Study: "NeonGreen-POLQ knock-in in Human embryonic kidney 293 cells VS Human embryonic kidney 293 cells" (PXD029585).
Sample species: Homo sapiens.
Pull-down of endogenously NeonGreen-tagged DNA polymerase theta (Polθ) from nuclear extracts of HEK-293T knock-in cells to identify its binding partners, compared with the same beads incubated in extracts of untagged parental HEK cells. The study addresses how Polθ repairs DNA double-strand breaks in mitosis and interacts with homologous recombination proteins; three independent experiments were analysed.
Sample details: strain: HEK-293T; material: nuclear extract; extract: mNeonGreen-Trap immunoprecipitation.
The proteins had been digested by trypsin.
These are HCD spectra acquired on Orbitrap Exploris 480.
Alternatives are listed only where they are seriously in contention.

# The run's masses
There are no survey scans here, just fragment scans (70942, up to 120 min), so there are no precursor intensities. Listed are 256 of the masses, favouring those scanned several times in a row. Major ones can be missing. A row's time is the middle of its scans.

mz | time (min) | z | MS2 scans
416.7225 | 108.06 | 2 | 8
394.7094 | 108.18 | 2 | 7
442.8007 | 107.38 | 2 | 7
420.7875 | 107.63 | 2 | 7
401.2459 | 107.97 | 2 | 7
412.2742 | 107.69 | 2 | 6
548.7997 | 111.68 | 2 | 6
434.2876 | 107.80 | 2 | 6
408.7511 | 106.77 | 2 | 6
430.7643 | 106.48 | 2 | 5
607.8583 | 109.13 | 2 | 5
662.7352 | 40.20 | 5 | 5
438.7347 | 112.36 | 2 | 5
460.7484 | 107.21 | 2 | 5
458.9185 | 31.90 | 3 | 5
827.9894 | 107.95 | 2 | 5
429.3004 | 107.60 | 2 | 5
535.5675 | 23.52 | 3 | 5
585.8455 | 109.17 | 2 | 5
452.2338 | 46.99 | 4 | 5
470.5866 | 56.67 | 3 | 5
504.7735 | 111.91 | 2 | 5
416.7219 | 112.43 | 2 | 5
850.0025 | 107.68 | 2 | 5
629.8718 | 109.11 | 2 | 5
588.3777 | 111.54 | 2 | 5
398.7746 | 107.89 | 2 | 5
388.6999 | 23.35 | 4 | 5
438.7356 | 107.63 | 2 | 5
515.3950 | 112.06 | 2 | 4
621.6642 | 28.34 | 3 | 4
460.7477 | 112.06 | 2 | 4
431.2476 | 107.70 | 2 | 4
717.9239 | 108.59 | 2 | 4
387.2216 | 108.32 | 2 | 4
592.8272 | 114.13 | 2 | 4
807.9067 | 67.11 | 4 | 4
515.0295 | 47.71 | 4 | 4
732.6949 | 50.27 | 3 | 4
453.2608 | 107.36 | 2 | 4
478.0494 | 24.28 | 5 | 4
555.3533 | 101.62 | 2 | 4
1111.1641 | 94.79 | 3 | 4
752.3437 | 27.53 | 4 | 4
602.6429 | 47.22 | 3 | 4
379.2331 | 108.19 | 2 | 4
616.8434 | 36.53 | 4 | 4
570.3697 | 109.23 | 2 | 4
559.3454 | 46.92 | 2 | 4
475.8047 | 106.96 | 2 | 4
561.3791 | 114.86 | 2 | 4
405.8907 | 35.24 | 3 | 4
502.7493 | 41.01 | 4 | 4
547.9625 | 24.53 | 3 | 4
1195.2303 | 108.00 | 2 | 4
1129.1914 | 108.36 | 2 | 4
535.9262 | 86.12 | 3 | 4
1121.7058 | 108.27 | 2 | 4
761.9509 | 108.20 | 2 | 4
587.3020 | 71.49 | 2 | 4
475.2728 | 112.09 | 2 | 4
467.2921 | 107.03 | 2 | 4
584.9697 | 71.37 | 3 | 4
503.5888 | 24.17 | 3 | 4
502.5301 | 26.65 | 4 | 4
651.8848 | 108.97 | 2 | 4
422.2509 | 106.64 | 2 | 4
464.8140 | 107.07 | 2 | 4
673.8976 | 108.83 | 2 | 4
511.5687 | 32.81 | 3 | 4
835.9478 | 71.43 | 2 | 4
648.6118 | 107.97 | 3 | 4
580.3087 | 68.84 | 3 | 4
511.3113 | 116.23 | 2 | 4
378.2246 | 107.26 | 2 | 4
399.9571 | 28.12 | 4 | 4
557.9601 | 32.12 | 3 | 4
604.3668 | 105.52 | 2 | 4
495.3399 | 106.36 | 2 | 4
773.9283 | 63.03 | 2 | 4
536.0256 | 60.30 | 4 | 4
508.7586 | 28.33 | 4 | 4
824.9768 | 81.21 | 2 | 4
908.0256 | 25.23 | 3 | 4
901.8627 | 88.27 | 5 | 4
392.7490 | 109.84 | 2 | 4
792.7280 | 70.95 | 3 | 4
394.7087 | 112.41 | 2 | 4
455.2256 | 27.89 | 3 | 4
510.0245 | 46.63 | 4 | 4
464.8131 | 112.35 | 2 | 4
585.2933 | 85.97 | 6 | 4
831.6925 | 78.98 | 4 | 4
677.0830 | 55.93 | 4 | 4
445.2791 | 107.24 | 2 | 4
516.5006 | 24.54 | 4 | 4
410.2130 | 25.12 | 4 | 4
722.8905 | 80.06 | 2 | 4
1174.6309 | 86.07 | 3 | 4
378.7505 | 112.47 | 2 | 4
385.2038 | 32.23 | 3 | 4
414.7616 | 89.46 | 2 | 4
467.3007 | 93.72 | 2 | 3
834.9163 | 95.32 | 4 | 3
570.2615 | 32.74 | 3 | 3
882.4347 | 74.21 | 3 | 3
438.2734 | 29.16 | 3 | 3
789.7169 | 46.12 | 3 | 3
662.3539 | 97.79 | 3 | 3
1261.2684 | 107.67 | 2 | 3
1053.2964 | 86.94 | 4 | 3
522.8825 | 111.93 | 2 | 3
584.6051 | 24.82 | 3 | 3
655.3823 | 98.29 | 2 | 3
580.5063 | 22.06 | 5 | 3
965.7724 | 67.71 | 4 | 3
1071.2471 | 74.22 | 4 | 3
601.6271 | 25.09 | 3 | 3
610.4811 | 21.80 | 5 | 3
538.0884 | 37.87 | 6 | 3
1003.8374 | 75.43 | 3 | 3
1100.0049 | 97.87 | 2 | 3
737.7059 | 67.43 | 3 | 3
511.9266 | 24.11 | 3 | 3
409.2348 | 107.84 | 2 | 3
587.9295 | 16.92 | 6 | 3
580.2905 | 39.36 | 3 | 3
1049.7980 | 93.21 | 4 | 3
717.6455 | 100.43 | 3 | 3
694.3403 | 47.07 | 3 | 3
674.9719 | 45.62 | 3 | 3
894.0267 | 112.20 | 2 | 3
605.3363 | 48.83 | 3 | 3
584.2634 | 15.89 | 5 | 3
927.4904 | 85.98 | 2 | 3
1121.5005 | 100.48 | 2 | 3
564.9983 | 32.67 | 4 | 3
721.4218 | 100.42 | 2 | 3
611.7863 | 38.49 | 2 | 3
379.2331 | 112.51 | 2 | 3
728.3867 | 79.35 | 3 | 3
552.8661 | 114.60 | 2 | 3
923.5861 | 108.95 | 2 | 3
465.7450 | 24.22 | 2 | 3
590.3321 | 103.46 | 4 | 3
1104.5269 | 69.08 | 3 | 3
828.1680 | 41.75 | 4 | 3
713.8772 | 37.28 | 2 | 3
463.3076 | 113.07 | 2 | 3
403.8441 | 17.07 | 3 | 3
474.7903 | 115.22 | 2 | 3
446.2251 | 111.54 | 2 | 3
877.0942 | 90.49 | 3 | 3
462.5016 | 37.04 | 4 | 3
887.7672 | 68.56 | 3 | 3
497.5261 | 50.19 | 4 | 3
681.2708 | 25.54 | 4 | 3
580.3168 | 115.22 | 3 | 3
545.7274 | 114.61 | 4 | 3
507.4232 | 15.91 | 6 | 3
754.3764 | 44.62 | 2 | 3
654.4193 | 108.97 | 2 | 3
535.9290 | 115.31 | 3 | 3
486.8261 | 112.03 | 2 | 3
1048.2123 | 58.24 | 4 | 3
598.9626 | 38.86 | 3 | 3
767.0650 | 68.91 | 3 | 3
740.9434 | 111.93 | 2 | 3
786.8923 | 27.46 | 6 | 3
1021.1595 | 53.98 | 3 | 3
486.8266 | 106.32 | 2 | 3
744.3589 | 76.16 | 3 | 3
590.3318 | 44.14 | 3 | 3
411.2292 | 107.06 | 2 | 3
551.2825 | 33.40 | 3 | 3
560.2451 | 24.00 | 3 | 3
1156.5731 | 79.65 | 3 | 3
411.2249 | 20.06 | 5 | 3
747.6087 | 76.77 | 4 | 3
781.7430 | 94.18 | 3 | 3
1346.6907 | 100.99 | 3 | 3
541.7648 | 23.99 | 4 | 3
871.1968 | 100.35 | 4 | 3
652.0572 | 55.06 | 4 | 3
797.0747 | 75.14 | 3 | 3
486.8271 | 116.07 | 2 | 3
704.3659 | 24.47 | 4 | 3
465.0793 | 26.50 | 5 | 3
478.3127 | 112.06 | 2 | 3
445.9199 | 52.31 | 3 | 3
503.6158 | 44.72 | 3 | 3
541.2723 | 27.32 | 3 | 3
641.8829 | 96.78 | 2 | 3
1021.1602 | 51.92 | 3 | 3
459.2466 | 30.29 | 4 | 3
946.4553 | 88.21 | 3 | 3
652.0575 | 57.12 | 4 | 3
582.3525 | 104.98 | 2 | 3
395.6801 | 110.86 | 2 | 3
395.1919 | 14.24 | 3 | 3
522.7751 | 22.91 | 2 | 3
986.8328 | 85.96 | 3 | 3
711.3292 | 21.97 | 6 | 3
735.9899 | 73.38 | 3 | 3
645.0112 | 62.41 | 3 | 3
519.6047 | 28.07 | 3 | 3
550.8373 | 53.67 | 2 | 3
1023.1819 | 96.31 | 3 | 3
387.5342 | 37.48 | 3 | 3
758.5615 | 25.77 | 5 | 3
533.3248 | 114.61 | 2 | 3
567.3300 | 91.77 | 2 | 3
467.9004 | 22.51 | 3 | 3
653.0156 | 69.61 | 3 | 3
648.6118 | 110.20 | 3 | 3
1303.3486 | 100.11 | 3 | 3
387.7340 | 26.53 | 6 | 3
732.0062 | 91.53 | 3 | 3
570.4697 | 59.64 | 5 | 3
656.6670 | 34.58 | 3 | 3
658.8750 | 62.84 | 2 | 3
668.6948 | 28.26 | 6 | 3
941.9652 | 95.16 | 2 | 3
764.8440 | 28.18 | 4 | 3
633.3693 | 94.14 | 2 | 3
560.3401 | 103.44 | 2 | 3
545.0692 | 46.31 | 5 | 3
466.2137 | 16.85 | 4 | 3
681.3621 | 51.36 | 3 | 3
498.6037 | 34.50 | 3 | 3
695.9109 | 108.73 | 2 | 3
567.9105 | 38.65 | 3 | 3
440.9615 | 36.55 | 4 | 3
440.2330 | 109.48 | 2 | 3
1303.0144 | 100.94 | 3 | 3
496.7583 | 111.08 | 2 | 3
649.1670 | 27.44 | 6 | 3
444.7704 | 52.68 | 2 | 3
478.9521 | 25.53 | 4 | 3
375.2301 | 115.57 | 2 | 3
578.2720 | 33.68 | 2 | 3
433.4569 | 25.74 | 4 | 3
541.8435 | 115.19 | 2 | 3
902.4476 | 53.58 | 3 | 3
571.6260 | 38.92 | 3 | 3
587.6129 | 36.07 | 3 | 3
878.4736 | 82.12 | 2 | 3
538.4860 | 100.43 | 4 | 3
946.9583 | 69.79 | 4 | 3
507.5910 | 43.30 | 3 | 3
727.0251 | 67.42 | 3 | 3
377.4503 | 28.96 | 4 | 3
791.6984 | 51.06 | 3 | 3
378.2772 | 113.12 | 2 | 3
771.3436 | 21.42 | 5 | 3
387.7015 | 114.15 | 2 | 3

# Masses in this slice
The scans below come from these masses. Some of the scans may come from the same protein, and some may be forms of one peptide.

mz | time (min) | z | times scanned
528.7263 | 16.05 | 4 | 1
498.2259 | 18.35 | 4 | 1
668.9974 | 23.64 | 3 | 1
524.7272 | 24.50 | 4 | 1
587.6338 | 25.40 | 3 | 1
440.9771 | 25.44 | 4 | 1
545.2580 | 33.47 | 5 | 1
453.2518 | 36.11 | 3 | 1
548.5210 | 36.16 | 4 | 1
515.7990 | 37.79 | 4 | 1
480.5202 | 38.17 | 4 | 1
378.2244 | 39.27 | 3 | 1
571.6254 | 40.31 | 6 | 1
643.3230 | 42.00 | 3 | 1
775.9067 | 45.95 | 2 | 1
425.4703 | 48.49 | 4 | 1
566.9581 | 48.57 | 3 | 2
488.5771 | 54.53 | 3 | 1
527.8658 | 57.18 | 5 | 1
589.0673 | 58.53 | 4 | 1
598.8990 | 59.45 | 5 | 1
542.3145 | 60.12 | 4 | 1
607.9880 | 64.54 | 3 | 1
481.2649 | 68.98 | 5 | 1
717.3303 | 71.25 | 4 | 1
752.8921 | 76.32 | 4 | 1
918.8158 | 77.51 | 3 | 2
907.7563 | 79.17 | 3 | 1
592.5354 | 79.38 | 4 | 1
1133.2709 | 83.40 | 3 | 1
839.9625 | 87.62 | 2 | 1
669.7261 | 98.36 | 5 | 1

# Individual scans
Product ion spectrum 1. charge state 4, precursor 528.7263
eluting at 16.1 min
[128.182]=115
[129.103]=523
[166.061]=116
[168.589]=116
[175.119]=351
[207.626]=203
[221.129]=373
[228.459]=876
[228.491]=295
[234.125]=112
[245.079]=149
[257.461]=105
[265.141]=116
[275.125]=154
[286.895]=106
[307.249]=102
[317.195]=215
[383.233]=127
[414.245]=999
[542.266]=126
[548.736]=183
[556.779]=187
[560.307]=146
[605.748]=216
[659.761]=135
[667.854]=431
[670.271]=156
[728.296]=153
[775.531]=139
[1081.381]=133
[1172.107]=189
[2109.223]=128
Peptide: HHEM[+15.9949]PREYNEDEDPAAR
How sure: 99%
Next best: -
Source protein: Protein Red (IK, Q13123)
Peak assignments: 175.119 y1; 317.195 y3; 414.245 y4; 207.626 y4^2; 265.141 y5^2; 275.125 b2; 548.736 b8^2; 605.748 b9^2; 670.271 b10^2

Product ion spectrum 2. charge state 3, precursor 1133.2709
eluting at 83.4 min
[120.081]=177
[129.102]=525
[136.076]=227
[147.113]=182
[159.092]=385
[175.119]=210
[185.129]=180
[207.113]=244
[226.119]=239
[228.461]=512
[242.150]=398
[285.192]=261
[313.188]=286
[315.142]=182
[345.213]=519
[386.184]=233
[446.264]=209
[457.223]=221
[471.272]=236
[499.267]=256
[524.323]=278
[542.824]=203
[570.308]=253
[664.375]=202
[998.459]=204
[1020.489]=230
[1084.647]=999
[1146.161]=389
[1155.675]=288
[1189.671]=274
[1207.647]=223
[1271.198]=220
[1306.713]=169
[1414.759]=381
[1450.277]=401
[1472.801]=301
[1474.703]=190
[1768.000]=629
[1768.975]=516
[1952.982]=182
Peptide: LAGAWASEAYSPQGLKPVVSTEAPPIIFATPTK
How sure: 99%
Next best: -
Source protein: Cytochrome c oxidase subunit 7A2-like, mitochondrial (COX7A2L, O14548)
Peak assignments: 147.113 y1; 345.213 y3; 446.264 y4; 664.375 y6; 1084.647 y10; 542.824 y10^2; 1155.675 y11; 1472.801 y14; 1768.000 y17; 1146.161 y22^2; 1189.671 y23^2; 1271.198 y24^2; 1306.713 y25^2; 1414.759 y27^2; 1450.277 y28^2; 185.129 b2; 242.150 b3; 313.188 b4; 499.267 b5; 570.308 b6; 1020.489 b10; 129.102 y1-H2O; 285.192 a4; 471.272 a5; 226.119 internal-PQ; 386.184 internal-AGAW; 524.323 internal-PQGLK; 120.081 Imm-F; 136.076 Imm-Y; 159.092 Imm-W

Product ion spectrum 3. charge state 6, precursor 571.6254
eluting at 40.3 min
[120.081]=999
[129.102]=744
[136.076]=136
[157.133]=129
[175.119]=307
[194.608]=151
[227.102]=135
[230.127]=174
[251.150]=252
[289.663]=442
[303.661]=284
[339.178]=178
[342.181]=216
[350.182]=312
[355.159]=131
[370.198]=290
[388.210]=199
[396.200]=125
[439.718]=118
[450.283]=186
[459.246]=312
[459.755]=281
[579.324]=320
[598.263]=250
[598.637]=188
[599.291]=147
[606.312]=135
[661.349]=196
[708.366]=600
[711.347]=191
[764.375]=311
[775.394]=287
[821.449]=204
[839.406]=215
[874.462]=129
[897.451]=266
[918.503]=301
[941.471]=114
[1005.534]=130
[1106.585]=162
Peptide: HLHAFANSLKPEQASPSAHSHATSPLEEFKR
How sure: 99%
Next best: -
Source protein: Sphingomyelin phosphodiesterase 4 (SMPD4, Q9NXE4)
Peak assignments: 175.119 y1; 450.283 y3; 579.324 y4; 708.366 y5; 821.449 y6; 918.503 y7; 459.755 y7^2; 1005.534 y8; 1106.585 y9; 897.451 y16^2; 598.637 y16^3; 251.150 b2; 388.210 b3; 194.608 b3^2; 459.246 b4; 230.127 b4^2; 606.312 b5; 303.661 b5^2; 339.178 b6^2; 396.200 b7^2; 439.718 b8^2; 370.198 b3-H2O; 227.102 internal-PE; 355.159 internal-PEQ; 120.081 Imm-F

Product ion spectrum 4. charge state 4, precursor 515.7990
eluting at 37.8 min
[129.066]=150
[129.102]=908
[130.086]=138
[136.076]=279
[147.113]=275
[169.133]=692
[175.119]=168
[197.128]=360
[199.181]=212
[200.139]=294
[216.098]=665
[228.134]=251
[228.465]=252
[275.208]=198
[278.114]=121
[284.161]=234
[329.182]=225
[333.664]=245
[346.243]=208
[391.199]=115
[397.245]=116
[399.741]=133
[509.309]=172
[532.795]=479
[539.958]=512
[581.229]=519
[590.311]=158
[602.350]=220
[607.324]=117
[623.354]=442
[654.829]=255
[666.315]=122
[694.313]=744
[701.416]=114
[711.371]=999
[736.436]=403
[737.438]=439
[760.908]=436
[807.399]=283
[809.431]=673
Peptide: KSPSGPVKSPPLSPVGTTPVK
How sure: 60%
Next best: -
Source protein: Ashwin (C2orf49, Q9BVC5), if the peptide is right
Peak assignments: 147.113 y1; 602.350 y6; 701.416 y7; 399.741 y8^2; 129.102 y1-H2O; 130.086 y1-NH3; 623.354 b13-NH3^2
Probable co-eluting peptide: AEHDQLLLNYAKK (3+, m/z 514.95): 275.208 y2; 346.243 y3; 509.309 y4; 581.229 b5; 694.313 b6; 736.436 y6; 807.399 b7

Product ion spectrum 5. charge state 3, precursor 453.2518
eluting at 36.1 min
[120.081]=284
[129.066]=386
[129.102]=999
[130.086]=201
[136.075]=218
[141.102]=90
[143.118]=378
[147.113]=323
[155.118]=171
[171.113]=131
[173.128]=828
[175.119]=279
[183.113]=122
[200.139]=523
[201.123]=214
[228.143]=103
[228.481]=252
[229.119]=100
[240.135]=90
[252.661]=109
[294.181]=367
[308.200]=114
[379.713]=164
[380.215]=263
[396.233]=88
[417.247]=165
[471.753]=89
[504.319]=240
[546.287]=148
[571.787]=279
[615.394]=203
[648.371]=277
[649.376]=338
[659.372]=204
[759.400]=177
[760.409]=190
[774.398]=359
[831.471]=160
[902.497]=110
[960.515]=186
Peptide: NIAVETDVRVNK
How sure: 90%
Next best: -
Source protein: Ashwin (C2orf49, Q9BVC5)
Peak assignments: 147.113 y1; 615.394 y5; 308.200 y5^2; 831.471 y7; 960.515 y8; 129.102 y1-H2O; 130.086 y1-NH3; 471.753 y8-H2O^2; 200.139 a2
Probable co-eluting peptide: TVEEKDLEIER (3+, m/z 454.24): 175.119 y1; 201.123 b2; 417.247 y3; 546.287 y4; 659.372 y5; 774.398 y6; 902.497 y7

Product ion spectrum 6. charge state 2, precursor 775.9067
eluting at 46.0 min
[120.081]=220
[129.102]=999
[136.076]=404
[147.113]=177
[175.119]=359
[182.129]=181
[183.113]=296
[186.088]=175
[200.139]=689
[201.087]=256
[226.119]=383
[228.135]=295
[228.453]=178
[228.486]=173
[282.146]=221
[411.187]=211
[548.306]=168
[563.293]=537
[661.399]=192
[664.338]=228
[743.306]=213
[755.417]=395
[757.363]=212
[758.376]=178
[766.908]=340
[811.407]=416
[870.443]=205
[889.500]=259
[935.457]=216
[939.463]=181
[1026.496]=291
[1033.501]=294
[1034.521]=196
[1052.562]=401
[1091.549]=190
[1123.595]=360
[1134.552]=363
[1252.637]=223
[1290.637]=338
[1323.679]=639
Peptide: QVAEAYEVLSDAKK
How sure: 99%
Next best: -
Source protein: DnaJ homolog subfamily B member 6 (DNAJB6, O75190) (or a close relative)
Peak assignments: 147.113 y1; 548.306 y5; 889.500 y8; 1052.562 y9; 1123.595 y10; 1252.637 y11; 1323.679 y12; 228.135 b2; 129.102 y1-H2O; 282.146 b3-NH3; 411.187 b4-NH3; 200.139 a2; 766.908 precursor-H2O^2; 136.076 Imm-Y

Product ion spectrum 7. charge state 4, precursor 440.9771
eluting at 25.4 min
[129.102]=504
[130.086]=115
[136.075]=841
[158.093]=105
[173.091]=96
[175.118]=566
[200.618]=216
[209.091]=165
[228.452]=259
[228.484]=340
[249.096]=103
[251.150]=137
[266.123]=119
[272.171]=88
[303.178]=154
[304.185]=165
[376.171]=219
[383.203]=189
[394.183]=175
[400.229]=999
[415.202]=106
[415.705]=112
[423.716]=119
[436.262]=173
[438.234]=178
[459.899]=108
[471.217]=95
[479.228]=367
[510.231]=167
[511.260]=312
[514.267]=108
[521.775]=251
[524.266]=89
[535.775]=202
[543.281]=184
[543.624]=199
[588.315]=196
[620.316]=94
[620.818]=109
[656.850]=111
Peptide: NKDRPAM[+15.9949]QLYQPGAR
How sure: 99%
Next best: -
Source protein: Regulator of nonsense transcripts 3B (UPF3B, Q9BZI7)
Peak assignments: 175.118 y1; 303.178 y3; 400.229 y4; 200.618 y4^2; 514.267 b4; 415.202 b7^2; 479.228 b8^2; 535.775 b9^2; 158.093 y1-NH3; 383.203 y4-NH3; 511.260 y5-NH3; 136.075 Imm-Y; 415.705 b7^2 isotope

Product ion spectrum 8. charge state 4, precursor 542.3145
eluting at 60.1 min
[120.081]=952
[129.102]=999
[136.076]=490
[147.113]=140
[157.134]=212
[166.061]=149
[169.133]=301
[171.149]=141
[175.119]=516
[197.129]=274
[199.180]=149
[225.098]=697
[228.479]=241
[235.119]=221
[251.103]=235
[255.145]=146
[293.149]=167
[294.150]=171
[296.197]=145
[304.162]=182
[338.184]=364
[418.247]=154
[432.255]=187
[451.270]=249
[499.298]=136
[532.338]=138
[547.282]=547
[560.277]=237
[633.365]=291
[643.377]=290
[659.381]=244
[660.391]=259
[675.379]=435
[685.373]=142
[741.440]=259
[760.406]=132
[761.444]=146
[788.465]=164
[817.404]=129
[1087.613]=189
Peptide: SHILPHPVVVADLLKDSAVR
How sure: 99%
Next best: -
Source protein: Nucleolar pre-ribosomal-associated protein 1 (URB1, O60287)
Peak assignments: 175.119 y1; 432.255 y4; 547.282 y5; 675.379 y6; 788.465 y7; 1087.613 y10; 643.377 y12^2; 741.440 y14^2; 225.098 b2; 338.184 b3; 451.270 b4; 685.373 b6; 633.365 b12^2; 296.197 internal-PVV

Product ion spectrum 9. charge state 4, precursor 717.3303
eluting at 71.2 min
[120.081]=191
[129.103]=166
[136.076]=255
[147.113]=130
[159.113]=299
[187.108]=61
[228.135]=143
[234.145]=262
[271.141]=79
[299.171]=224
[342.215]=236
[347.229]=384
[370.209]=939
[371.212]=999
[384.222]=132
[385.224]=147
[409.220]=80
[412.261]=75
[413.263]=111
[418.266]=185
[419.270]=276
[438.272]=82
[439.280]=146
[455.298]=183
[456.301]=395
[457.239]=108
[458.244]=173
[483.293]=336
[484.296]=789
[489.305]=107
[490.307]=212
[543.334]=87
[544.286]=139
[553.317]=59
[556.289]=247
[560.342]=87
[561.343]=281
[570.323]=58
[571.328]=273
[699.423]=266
Peptide: unidentified

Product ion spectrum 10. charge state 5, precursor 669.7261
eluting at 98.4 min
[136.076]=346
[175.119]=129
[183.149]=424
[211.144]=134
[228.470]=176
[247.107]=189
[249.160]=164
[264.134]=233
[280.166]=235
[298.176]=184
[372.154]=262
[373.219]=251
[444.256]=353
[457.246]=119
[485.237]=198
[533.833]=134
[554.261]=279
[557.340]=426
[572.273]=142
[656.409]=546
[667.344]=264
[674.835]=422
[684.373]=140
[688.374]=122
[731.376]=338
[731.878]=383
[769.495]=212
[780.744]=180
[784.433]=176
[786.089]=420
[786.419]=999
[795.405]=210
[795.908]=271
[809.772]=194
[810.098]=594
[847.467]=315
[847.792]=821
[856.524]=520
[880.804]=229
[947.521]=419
Peptide: no peptide assigned

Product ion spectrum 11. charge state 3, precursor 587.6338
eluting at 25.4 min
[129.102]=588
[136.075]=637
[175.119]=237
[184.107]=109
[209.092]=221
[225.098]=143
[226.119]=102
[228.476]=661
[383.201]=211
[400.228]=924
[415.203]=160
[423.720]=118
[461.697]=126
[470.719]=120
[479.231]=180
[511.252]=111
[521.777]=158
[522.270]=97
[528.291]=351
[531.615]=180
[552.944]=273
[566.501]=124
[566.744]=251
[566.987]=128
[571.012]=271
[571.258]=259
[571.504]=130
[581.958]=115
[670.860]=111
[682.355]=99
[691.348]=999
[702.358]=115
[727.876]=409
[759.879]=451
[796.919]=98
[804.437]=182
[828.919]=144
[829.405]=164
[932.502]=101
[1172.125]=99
The same neutral mass as scan 7, at another charge and at about the same time. Recurring here: scan 7's b7^2, b8^2, y1 and y4.
Peptide: NKDRPAM[+15.9949]QLYQPGAR
How sure: 99%
Next best: -
Source protein: Regulator of nonsense transcripts 3B (UPF3B, Q9BZI7)
Peak assignments: 175.119 y1; 400.228 y4; 528.291 y5; 691.348 y6; 804.437 y7; 932.502 y8; 702.358 y12^2; 759.879 y13^2; 682.355 b6; 829.405 b7; 415.203 b7^2; 479.231 b8^2; 383.201 y4-NH3; 511.252 y5-NH3; 727.876 y13-CH4SO^2; 226.119 b2-NH3; 470.719 b8-NH3^2; 581.958 precursor-NH3^3; 136.075 Imm-Y

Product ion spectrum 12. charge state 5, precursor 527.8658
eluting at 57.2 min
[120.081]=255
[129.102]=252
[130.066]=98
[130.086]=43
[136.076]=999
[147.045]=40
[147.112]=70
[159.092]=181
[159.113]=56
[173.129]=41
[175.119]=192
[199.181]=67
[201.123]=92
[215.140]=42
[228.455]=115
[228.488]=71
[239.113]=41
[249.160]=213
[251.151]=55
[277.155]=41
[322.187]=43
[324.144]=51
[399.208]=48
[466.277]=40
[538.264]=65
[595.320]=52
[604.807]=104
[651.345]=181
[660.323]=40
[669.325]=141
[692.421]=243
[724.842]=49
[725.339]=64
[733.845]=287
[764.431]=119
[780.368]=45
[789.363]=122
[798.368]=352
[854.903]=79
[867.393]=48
Peptide: YLALHTDLLEEEARQEEEYKR
How sure: 90%
Next best: -
Source protein: Splicing factor, suppressor of white-apricot homolog (SFSWAP, Q12872)
Peak assignments: 175.119 y1; 466.277 y3; 595.320 y4; 604.807 y9^2; 669.325 y10^2; 733.845 y11^2; 798.368 y12^2; 854.903 y13^2; 277.155 b2; 660.323 y10-H2O^2; 724.842 y11-H2O^2; 725.339 y11-NH3^2; 789.363 y12-H2O^2; 249.160 a2; 239.113 internal-HT; 251.151 internal-LH; 322.187 internal-ALH; 136.076 Imm-Y

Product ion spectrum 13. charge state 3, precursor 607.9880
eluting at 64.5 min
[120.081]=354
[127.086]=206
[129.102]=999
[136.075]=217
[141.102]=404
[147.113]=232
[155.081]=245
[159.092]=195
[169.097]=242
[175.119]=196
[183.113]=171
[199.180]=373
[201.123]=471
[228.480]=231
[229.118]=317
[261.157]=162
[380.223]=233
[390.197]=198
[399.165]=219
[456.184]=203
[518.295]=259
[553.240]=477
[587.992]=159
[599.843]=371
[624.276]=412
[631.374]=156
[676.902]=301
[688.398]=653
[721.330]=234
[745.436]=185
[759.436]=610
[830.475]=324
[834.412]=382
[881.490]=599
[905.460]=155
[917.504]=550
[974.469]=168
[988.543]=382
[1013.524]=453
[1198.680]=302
Peptide: APGPWDPLASAAGLKEGGK
How sure: 99%
Next best: -
Source protein: DnaJ homolog subfamily B member 6 (DNAJB6, O75190)
Peak assignments: 147.113 y1; 261.157 y3; 390.197 y4; 518.295 y5; 631.374 y6; 688.398 y7; 759.436 y8; 380.223 y8^2; 830.475 y9; 917.504 y10; 988.543 y11; 1198.680 y13; 599.843 y13^2; 169.097 b2; 624.276 b6; 721.330 b7; 834.412 b8; 905.460 b9; 129.102 y1-H2O; 974.469 b10-H2O; 141.102 a2; 127.086 internal-PG-CO; 155.081 internal-PG; 399.165 internal-PWD; 553.240 internal-PGPWD; 159.092 Imm-W

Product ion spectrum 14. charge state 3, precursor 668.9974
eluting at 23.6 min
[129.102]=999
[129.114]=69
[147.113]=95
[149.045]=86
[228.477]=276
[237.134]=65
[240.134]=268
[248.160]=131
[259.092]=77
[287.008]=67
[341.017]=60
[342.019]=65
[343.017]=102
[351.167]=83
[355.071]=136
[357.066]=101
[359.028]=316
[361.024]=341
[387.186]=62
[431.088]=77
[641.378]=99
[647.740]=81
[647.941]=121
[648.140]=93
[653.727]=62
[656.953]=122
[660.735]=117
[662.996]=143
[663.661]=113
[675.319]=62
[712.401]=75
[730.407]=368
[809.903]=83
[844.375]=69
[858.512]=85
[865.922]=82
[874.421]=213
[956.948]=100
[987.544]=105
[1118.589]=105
Peptide: EKEEEELMEKPQKETK
How sure: 99%
Next best: -
Source protein: Protein Red (IK, Q13123)
Peak assignments: 147.113 y1; 248.160 y2; 730.407 y6; 858.512 y7; 987.544 y8; 1118.589 y9; 809.903 y13^2; 874.421 y14^2; 387.186 b3; 129.102 y1-H2O; 712.401 y6-H2O; 865.922 y14-NH3^2; 240.134 b2-H2O; 662.996 precursor-H2O^3

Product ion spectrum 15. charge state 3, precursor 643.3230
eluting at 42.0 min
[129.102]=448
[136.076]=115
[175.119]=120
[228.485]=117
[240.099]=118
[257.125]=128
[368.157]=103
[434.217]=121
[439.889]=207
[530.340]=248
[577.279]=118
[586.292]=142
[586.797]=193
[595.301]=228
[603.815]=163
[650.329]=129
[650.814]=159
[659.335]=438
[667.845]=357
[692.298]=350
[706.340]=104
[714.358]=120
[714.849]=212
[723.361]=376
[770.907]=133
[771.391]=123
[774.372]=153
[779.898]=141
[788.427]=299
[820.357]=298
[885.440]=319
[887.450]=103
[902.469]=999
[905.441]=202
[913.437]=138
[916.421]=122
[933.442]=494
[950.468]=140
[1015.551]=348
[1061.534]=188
Peptide: LTEQHFIELDENRQR
How sure: 60%
Next best: SGNQHKAEVEAIM[+15.9949]EQLK (confidence 5%)
Another sequence also explains some of the peaks.
Source protein: Structural maintenance of chromosomes protein 5 (SMC5, Q8IY18), if the peptide is right
Peak assignments (first sequence): 175.119 y1; 586.797 y9^2; 913.437 y7-NH3

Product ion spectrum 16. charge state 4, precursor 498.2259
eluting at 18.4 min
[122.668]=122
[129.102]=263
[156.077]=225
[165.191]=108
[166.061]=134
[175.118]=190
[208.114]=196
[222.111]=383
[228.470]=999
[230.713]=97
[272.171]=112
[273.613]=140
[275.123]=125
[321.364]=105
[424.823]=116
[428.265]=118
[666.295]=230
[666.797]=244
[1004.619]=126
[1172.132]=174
Peptide: HAPHCLSEEEGEQDRPR
How sure: 90%
Next best: -
Source protein: DnaJ homolog subfamily B member 6 (DNAJB6, O75190)
Peak assignments: 175.118 y1; 272.171 y2; 428.265 y3; 666.295 y11^2; 222.111 b4^2; 273.613 b5^2; 666.797 y11^2 isotope

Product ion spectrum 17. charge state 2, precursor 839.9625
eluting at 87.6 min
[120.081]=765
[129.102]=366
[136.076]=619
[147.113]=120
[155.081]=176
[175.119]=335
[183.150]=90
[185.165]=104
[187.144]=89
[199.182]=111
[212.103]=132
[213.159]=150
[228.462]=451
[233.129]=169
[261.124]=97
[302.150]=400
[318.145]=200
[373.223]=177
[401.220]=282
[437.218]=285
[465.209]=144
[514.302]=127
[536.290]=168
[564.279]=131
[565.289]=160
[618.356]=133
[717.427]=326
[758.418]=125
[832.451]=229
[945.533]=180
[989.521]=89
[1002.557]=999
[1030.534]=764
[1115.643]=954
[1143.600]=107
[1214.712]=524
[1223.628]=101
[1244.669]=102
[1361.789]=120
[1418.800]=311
Peptide: YPGFVLGLDVGSSVIR
How sure: 99%
Next best: -
Source protein: Glycerol kinase 5 (GK5, Q6ZS86)
Peak assignments: 175.119 y1; 618.356 y6; 717.427 y7; 832.451 y8; 945.533 y9; 1002.557 y10; 1115.643 y11; 1214.712 y12; 1361.789 y13; 1418.800 y14; 261.124 b2; 318.145 b3; 465.209 b4; 564.279 b5; 233.129 a2; 437.218 a4; 536.290 a5; 155.081 internal-PG; 185.165 internal-VL-CO; 213.159 internal-VL; 302.150 internal-PGF; 401.220 internal-PGFV; 514.302 internal-PGFVL; 120.081 Imm-F; 136.076 Imm-Y

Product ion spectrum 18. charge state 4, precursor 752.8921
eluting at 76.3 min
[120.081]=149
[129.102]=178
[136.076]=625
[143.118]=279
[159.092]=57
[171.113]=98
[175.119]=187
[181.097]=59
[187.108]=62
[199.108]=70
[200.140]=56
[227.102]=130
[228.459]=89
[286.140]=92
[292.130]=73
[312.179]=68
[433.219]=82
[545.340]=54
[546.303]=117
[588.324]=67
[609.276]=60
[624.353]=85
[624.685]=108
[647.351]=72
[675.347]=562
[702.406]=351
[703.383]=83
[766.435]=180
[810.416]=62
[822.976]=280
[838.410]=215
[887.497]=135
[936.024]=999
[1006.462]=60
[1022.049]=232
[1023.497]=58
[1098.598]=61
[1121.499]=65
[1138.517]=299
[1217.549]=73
Peptide: RFEIEYQGDPELQPIRSYEIASLVR
How sure: 99%
Next best: -
Source protein: Sphingomyelin phosphodiesterase 4 (SMPD4, Q9NXE4)
Peak assignments: 175.119 y1; 545.340 y5; 702.406 y12^2; 766.435 y13^2; 822.976 y14^2; 887.497 y15^2; 936.024 y16^2; 624.353 y16^3; 1022.049 y18^2; 433.219 b3; 546.303 b4; 675.347 b5; 838.410 b6; 1023.497 b8; 1138.517 b9; 1006.462 b8-NH3; 1121.499 b9-NH3; 1217.549 b10-H2O; 647.351 a5; 810.416 a6; 199.108 internal-PE-CO; 227.102 internal-PE; 292.130 internal-YQ; 120.081 Imm-F; 136.076 Imm-Y; 624.685 y16^3 isotope

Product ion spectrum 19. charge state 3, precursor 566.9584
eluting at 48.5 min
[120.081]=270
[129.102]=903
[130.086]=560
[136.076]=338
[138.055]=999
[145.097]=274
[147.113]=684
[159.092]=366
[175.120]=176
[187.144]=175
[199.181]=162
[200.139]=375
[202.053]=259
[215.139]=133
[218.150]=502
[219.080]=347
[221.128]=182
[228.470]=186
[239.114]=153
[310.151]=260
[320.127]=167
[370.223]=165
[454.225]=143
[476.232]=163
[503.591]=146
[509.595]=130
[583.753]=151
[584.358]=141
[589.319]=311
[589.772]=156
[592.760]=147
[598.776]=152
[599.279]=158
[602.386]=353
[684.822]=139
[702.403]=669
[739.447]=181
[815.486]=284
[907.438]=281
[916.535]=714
Peptide: TAHTFESWHSLALAK
How sure: 99%
Next best: -
Source protein: Protein Aster-A (GRAMD1A, Q96CP6)
Peak assignments: 147.113 y1; 218.150 y2; 602.386 y6; 739.447 y7; 370.223 y7^2; 509.595 y13^3; 310.151 b3; 592.760 b10^2; 684.822 b12^2; 129.102 y1-H2O; 130.086 y1-NH3; 200.139 y2-H2O; 583.753 b10-H2O^2; 145.097 a2; 120.081 Imm-F; 159.092 Imm-W
Probable co-eluting peptide: AM[+15.9949]TILLEEAK (2+, m/z 567.81): 219.080 b2; 320.127 b3; 476.232 y4; 589.319 y5; 702.403 y6; 815.486 y7; 916.535 y8

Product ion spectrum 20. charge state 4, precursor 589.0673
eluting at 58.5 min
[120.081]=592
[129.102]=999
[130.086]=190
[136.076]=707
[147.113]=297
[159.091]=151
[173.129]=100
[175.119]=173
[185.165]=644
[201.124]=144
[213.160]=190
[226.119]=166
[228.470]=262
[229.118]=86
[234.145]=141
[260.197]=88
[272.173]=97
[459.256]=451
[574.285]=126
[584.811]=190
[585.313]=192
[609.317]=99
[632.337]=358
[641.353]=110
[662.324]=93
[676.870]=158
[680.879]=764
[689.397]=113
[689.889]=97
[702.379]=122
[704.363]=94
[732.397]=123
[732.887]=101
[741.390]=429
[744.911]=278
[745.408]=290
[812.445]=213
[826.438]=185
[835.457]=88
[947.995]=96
Peptide: FFRIPFIRPADQYKDPQSK
How sure: 90%
Next best: -
Source protein: Unconventional myosin-VI (MYO6, Q9UM54)
Peak assignments: 147.113 y1; 234.145 y2; 459.256 y4; 574.285 y5; 702.379 y6; 680.879 b11^2; 744.911 b12^2; 826.438 b13^2; 947.995 b15^2; 632.337 b15^3; 129.102 y1-H2O; 130.086 y1-NH3; 584.811 precursor-NH3^4; 226.119 internal-PQ; 120.081 Imm-F; 136.076 Imm-Y; 745.408 b12^2 isotope

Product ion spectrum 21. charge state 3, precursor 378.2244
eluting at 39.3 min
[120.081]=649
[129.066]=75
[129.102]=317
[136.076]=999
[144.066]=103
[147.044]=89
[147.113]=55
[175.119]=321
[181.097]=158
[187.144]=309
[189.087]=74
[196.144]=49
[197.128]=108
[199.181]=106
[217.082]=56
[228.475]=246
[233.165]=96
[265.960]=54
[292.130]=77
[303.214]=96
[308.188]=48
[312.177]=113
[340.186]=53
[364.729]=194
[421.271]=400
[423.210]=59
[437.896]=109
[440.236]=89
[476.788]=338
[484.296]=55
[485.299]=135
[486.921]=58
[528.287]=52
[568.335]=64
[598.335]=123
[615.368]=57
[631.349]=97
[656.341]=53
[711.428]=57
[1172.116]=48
Peptide: YQIINGLRR
How sure: 99%
Next best: -
Source protein: Sphingomyelin phosphodiesterase 4 (SMPD4, Q9NXE4)
Peak assignments: 175.119 y1; 615.368 y5; 308.188 y5^2; 364.729 y6^2; 421.271 y7^2; 485.299 y8^2; 292.130 b2; 484.296 y4-NH3; 598.335 y5-NH3; 711.428 y6-NH3; 476.788 y8-NH3^2; 136.076 Imm-Y

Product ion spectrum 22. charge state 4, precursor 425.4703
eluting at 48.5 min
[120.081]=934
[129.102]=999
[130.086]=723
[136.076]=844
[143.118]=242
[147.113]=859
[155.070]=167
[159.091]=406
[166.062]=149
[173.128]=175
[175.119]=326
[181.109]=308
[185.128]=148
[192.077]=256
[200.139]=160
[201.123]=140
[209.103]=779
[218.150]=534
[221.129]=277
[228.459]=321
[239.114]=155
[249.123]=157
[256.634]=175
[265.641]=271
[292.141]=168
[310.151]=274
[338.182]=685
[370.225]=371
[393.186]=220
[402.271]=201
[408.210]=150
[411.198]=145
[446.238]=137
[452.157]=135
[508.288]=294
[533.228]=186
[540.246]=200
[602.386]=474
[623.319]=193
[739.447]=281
The same neutral mass as scan 19, in a different charge state and at about the same time. Shared peaks include scan 19's b3, y1, y2, y6, y7 and y7^2.
Peptide: TAHTFESWHSLALAK
How sure: 99%
Next best: -
Source protein: Protein Aster-A (GRAMD1A, Q96CP6)
Peak assignments: 147.113 y1; 218.150 y2; 402.271 y4; 602.386 y6; 739.447 y7; 370.225 y7^2; 310.151 b3; 411.198 b4; 129.102 y1-H2O; 130.086 y1-NH3; 200.139 y2-H2O; 201.123 y2-NH3; 292.141 b3-H2O; 393.186 b4-H2O; 181.109 internal-AH-CO; 185.128 internal-LA; 209.103 internal-AH; 221.129 internal-TF-CO; 239.114 internal-HT; 249.123 internal-TF; 338.182 internal-HSL; 120.081 Imm-F; 159.091 Imm-W

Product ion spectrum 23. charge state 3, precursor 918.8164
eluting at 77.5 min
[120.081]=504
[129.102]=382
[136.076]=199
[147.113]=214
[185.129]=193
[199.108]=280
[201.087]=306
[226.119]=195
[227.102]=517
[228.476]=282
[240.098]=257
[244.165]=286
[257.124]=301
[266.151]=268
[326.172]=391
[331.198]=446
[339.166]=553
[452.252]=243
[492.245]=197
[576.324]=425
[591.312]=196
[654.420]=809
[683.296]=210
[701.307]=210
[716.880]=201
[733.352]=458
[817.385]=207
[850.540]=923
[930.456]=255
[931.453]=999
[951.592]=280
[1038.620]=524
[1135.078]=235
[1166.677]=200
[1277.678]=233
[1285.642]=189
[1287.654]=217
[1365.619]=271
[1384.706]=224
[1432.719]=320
Peptide: AEMDLKELSESVQQQSTPVPLISPK
How sure: 90%
Next best: -
Source protein: MYND-type zinc finger-containing chromatin reader ZMYND8 (ZMYND8, Q9ULU4)
Peak assignments: 147.113 y1; 244.165 y2; 331.198 y3; 654.420 y6; 850.540 y8; 951.592 y9; 1038.620 y10; 1166.677 y11; 1277.678 y23^2; 201.087 b2; 817.385 b7; 930.456 b8; 129.102 y1-H2O

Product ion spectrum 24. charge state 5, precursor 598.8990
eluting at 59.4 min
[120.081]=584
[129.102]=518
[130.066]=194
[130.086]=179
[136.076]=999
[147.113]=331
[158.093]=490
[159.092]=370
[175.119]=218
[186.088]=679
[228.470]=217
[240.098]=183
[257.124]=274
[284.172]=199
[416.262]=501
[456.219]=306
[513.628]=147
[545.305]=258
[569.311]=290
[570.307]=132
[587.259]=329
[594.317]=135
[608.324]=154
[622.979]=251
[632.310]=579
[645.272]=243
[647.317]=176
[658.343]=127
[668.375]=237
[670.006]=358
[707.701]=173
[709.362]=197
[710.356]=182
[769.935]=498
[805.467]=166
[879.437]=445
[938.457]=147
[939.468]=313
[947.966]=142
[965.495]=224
Peptide: LFRDDERALAQEQGQHLIPWMGDHK
How sure: 90%
Next best: -
Source protein: Splicing factor, suppressor of white-apricot homolog (SFSWAP, Q12872)
Peak assignments: 147.113 y1; 284.172 y2; 456.219 y4; 587.259 y5; 647.317 b5; 594.317 b10^2; 658.343 b11^2; 879.437 b15^2; 947.966 b16^2; 632.310 b16^3; 670.006 b17^3; 707.701 b18^3; 129.102 y1-H2O; 130.086 y1-NH3; 120.081 Imm-F; 159.092 Imm-W

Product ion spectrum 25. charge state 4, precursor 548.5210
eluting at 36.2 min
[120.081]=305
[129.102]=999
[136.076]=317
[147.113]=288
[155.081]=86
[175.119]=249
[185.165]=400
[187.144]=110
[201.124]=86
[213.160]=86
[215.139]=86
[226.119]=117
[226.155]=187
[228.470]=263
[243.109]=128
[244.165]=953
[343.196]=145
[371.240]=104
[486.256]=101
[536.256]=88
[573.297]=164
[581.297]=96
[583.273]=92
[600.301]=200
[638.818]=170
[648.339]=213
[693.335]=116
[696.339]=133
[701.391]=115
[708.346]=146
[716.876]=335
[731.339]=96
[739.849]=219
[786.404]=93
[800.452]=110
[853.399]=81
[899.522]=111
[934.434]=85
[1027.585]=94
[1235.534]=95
Peptide: LDKENLSDERASGQSCTLPK
How sure: 99%
Next best: -
Source protein: Regulator of nonsense transcripts 3B (UPF3B, Q9BZI7)
Peak assignments: 147.113 y1; 244.165 y2; 648.339 y6; 638.818 y12^2; 696.339 y13^2; 739.849 y14^2; 853.399 y16^2; 693.335 y19^3; 486.256 b4; 600.301 b5; 708.346 b13^2; 129.102 y1-H2O; 226.155 y2-H2O; 731.339 y14-NH3^2; 583.273 b5-NH3; 201.124 a2

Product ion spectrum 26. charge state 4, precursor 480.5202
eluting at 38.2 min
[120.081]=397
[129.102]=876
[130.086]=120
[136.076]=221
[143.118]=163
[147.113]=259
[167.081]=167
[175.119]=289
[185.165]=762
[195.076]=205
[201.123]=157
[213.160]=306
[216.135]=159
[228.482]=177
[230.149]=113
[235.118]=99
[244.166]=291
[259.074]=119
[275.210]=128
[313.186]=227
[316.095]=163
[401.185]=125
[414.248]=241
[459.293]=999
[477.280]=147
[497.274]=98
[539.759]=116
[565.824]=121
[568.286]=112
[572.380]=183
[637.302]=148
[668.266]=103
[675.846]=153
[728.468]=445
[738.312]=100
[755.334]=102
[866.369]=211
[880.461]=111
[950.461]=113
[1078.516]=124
Peptide: LVTPHGESEQIGVIPSKK
How sure: 90%
Next best: -
Source protein: Disks large homolog 3 (DLG3, Q92796)
Peak assignments: 147.113 y1; 275.210 y2; 459.293 y4; 230.149 y4^2; 572.380 y5; 728.468 y7; 213.160 b2; 950.461 b9; 1078.516 b10; 539.759 b10^2; 129.102 y1-H2O; 130.086 y1-NH3; 185.165 a2; 201.123 internal-VT; 216.135 internal-SK; 235.118 internal-PH; 313.186 internal-PSK

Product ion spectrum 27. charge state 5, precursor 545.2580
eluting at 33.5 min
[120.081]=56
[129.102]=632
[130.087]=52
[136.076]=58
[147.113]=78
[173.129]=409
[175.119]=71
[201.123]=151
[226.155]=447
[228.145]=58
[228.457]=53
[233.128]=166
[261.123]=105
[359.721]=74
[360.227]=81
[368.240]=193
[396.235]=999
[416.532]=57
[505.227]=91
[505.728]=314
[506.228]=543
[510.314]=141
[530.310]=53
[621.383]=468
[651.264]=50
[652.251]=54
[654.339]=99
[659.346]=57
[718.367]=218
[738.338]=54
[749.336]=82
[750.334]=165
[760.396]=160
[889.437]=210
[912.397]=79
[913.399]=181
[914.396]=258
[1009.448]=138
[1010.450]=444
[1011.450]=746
Peptide: HSYFEKPKVDDEPM[+15.9949]DVDKGPGSTK
How sure: 60%
Next best: -
Source protein: Protein Red (IK, Q13123), if the peptide is right
Peak assignments: 147.113 y1; 416.532 y12^3; 889.437 b7; 738.338 b12^2; 129.102 y1-H2O; 130.087 y1-NH3; 120.081 Imm-F; 136.076 Imm-Y

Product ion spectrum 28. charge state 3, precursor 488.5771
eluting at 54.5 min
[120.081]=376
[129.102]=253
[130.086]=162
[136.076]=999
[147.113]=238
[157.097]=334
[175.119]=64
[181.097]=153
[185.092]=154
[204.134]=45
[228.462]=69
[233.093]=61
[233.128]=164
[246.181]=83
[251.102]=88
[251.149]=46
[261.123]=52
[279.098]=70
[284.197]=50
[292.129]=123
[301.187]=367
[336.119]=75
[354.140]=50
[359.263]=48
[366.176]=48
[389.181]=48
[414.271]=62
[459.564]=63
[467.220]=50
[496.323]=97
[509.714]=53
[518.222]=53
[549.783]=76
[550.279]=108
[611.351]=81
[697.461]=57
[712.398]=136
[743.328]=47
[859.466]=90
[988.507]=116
Peptide: SPYQEFTDHLVK
How sure: 99%
Next best: -
Source protein: Small ribosomal subunit protein uS5 (RPS2, P15880)
Peak assignments: 147.113 y1; 246.181 y2; 359.263 y3; 496.323 y4; 611.351 y5; 712.398 y6; 859.466 y7; 988.507 y8; 459.564 y11^3; 185.092 b2; 129.102 y1-H2O; 130.086 y1-NH3; 549.783 y9-H2O^2; 550.279 y9-NH3^2; 157.097 a2; 233.128 internal-PY-CO; 251.149 internal-HL; 261.123 internal-PY; 292.129 internal-YQ; 354.140 internal-TDH; 366.176 internal-DHL; 389.181 internal-PYQ; 518.222 internal-PYQE; 120.081 Imm-F; 136.076 Imm-Y
Probable co-eluting peptide: YDGIILPGK (2+, m/z 488.28): 204.134 y2; 279.098 b2; 301.187 y3; 336.119 b3; 414.271 y4; 697.461 y7

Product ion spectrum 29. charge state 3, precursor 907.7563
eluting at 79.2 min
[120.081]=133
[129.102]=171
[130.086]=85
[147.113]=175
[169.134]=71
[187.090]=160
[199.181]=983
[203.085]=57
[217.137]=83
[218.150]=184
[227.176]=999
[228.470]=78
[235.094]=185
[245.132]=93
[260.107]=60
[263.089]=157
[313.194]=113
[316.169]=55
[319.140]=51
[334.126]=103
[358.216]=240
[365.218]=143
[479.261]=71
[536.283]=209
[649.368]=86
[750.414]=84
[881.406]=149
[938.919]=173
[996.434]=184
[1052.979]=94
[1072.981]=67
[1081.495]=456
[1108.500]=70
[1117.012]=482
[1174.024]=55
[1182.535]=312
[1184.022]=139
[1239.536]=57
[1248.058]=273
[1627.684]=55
Peptide: LLMM[+15.9949]AGID[-18.0106]DCYTSARGCTATLGNFAK
How sure: 5%
Next best: LLMM[+15.9949]AGIDD[-18.0106]CYTSARGCTATLGNFAK (confidence 5%); LLMM[+15.9949]AGIDDCYT[-18.0106]SARGCTATLGNFAK (confidence 5%); LLMM[+15.9949]AGIDDCYTSARGCT[-18.0106]ATLGNFAK (confidence 5%)
Same sequence; the site is what is uncertain.
Source protein: Small ribosomal subunit protein uS5 (RPS2, P15880), if the peptide is right
Peak assignments (first sequence): 147.113 y1; 218.150 y2; 365.218 y3; 479.261 y4; 536.283 y5; 649.368 y6; 750.414 y7; 1182.535 y23^2; 227.176 b2; 358.216 b3; 129.102 y1-H2O; 130.086 y1-NH3; 1239.536 y24-NH3^2; 199.181 a2; 217.137 internal-LM-CO; 245.132 internal-LM; 319.140 internal-GNF; 120.081 Imm-F

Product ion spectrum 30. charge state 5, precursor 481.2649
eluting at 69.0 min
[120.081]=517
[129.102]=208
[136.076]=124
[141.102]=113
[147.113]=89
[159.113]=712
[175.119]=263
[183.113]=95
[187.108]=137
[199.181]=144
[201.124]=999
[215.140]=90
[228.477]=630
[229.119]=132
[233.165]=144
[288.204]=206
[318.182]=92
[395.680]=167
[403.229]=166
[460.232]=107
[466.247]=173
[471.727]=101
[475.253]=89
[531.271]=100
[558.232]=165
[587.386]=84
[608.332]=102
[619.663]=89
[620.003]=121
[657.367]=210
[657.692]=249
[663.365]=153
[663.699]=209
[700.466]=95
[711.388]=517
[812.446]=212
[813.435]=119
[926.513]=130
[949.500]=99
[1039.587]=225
Peptide: DLSVLMDRLPSLLHTPSSHKR
How sure: 90%
Next best: -
Source protein: Nucleolar pre-ribosomal-associated protein 1 (URB1, O60287)
Peak assignments: 175.119 y1; 711.388 y6; 812.446 y7; 949.500 y8; 475.253 y8^2; 663.365 y17^3; 229.119 b2; 466.247 y8-H2O^2; 201.124 a2; 663.699 y17^3 isotope

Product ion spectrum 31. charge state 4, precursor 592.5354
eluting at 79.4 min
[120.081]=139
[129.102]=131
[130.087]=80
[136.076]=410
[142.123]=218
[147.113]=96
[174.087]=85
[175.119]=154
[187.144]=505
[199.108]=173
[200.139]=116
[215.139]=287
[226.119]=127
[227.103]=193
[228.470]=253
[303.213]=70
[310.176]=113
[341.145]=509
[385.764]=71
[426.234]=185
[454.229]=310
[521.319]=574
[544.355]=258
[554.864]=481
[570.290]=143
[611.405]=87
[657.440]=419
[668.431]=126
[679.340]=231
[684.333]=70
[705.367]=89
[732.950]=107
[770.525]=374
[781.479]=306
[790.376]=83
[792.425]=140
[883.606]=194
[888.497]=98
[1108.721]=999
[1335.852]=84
Peptide: NSQFDFLRFDHYLNPYYK
How sure: 60%
Next best: -
Source protein: Splicing factor, suppressor of white-apricot homolog (SFSWAP, Q12872), if the peptide is right
Peak assignments: 147.113 y1; 310.176 y2; 570.290 y4; 684.333 y5; 129.102 y1-H2O; 130.087 y1-NH3; 174.087 a2; 120.081 Imm-F; 136.076 Imm-Y
Probable co-eluting peptide: ITPENLPQILLQLKR (3+, m/z 592.70): 175.119 y1; 215.139 b2; 303.213 y2; 544.355 y4; 657.440 y5; 770.525 y6; 883.606 y7; 1108.721 y9; 1335.852 y11

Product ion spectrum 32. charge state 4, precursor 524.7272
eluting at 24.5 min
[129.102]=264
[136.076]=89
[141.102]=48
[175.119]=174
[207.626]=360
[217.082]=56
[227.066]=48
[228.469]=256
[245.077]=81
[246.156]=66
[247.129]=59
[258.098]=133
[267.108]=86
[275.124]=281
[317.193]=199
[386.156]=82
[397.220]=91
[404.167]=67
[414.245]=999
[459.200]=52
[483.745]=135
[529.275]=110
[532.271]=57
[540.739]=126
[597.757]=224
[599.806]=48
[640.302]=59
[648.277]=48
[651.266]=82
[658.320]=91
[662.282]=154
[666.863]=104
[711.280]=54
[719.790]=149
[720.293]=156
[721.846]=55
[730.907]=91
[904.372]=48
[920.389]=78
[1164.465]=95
Against scan 1, the neutral mass is about 16.00 Da lighter. The peaks in common include scan 1's b2, y1, y3, y4 and y4^2. Moved by the same mass, divided by the ion's charge: scan 1's b8^2 to 540.739, b9^2 to 597.757, b10^2 to 662.282.
Peptide: HHEMPREYNEDEDPAAR
How sure: 99%
Next best: -
Source protein: Protein Red (IK, Q13123)
Peak assignments: 175.119 y1; 246.156 y2; 317.193 y3; 414.245 y4; 207.626 y4^2; 529.275 y5; 658.320 y6; 275.124 b2; 404.167 b3; 459.200 b7^2; 540.739 b8^2; 597.757 b9^2; 662.282 b10^2; 719.790 b11^2; 397.220 y4-NH3; 640.302 y6-H2O; 386.156 b3-H2O; 711.280 b11-NH3^2; 247.129 a2; 217.082 internal-ED-CO; 227.066 internal-ED-H2O; 245.077 internal-ED; 267.108 internal-HE; 136.076 Imm-Y; 720.293 b11^2 isotope

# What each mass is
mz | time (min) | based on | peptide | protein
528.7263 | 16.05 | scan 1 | HHEM[+15.9949]PREYNEDEDPAAR | IK
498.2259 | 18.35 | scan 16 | HAPHCLSEEEGEQDRPR | DNAJB6
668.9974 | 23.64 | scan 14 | EKEEEELMEKPQKETK | IK
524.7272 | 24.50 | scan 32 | HHEMPREYNEDEDPAAR | IK
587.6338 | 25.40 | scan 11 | NKDRPAM[+15.9949]QLYQPGAR | UPF3B
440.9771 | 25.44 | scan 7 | NKDRPAM[+15.9949]QLYQPGAR | UPF3B
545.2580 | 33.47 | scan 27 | HSYFEKPKVDDEPM[+15.9949]DVDKGPGSTK (uncertain) | IK, if the peptide is right
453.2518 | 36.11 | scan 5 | NIAVETDVRVNK | C2orf49
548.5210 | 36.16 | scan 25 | LDKENLSDERASGQSCTLPK | UPF3B
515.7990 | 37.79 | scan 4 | KSPSGPVKSPPLSPVGTTPVK (uncertain) | C2orf49, if the peptide is right
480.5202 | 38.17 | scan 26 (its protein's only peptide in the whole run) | LVTPHGESEQIGVIPSKK | DLG3 (rests on one peptide)
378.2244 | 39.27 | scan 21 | YQIINGLRR | SMPD4
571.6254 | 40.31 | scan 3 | HLHAFANSLKPEQASPSAHSHATSPLEEFKR | SMPD4
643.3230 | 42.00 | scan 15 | LTEQHFIELDENRQR (uncertain) | SMC5, if the peptide is right
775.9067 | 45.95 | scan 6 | QVAEAYEVLSDAKK | DNAJB6 (or a close relative)
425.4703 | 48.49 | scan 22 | TAHTFESWHSLALAK | GRAMD1A
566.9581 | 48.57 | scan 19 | TAHTFESWHSLALAK | GRAMD1A
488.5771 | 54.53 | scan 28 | SPYQEFTDHLVK | RPS2
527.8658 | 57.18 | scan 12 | YLALHTDLLEEEARQEEEYKR | SFSWAP
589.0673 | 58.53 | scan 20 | FFRIPFIRPADQYKDPQSK | MYO6
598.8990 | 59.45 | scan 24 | LFRDDERALAQEQGQHLIPWMGDHK | SFSWAP
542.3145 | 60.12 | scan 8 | SHILPHPVVVADLLKDSAVR | URB1
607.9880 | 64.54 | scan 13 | APGPWDPLASAAGLKEGGK | DNAJB6
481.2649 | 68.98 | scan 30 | DLSVLMDRLPSLLHTPSSHKR | URB1
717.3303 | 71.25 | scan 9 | unlabelled | -
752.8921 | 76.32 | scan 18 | RFEIEYQGDPELQPIRSYEIASLVR | SMPD4
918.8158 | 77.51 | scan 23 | AEMDLKELSESVQQQSTPVPLISPK | ZMYND8
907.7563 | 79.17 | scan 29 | LLMM[+15.9949]AGID[-18.0106]DCYTSARGCTATLGNFAK (only a guess) | RPS2, if the peptide is right
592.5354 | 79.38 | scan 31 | NSQFDFLRFDHYLNPYYK (uncertain) | SFSWAP, if the peptide is right
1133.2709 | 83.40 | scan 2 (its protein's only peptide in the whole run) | LAGAWASEAYSPQGLKPVVSTEAPPIIFATPTK | COX7A2L (rests on one peptide)
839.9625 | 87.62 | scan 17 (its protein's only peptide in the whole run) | YPGFVLGLDVGSSVIR | GK5 (rests on one peptide)
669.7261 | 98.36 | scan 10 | unlabelled | -

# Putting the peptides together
- Scans 1, 14 and 32: 2 peptides of Protein Red (IK, Q13123). These scans cover residues 57-73 and 182-197 of its 557 residues. Scan 27 may belong here too.
- Scans 3, 18 and 21: 3 peptides of Sphingomyelin phosphodiesterase 4 (SMPD4, Q9NXE4). These scans cover residues 375-405 and 713-745 of its 866 residues.
- Scans 6, 13 and 16: 3 peptides of DnaJ homolog subfamily B member 6 (DNAJB6, O75190). These scans cover residues 48-61 and 271-306 of its 326 residues. 1 of the peptides could also come from a close relative.
- Scans 7, 11 and 25: 2 peptides of Regulator of nonsense transcripts 3B (UPF3B, Q9BZI7). These scans cover residues 304-323 and 433-447 of its 483 residues.
- Scans 8 and 30: 2 peptides of Nucleolar pre-ribosomal-associated protein 1 (URB1, O60287). These scans cover residues 1337-1357 and 2127-2146 of its 2271 residues.
- Scans 12 and 24: 2 peptides of Splicing factor, suppressor of white-apricot homolog (SFSWAP, Q12872). These scans cover residues 44-68 and 115-135 of its 951 residues. Scan 31 may belong here too.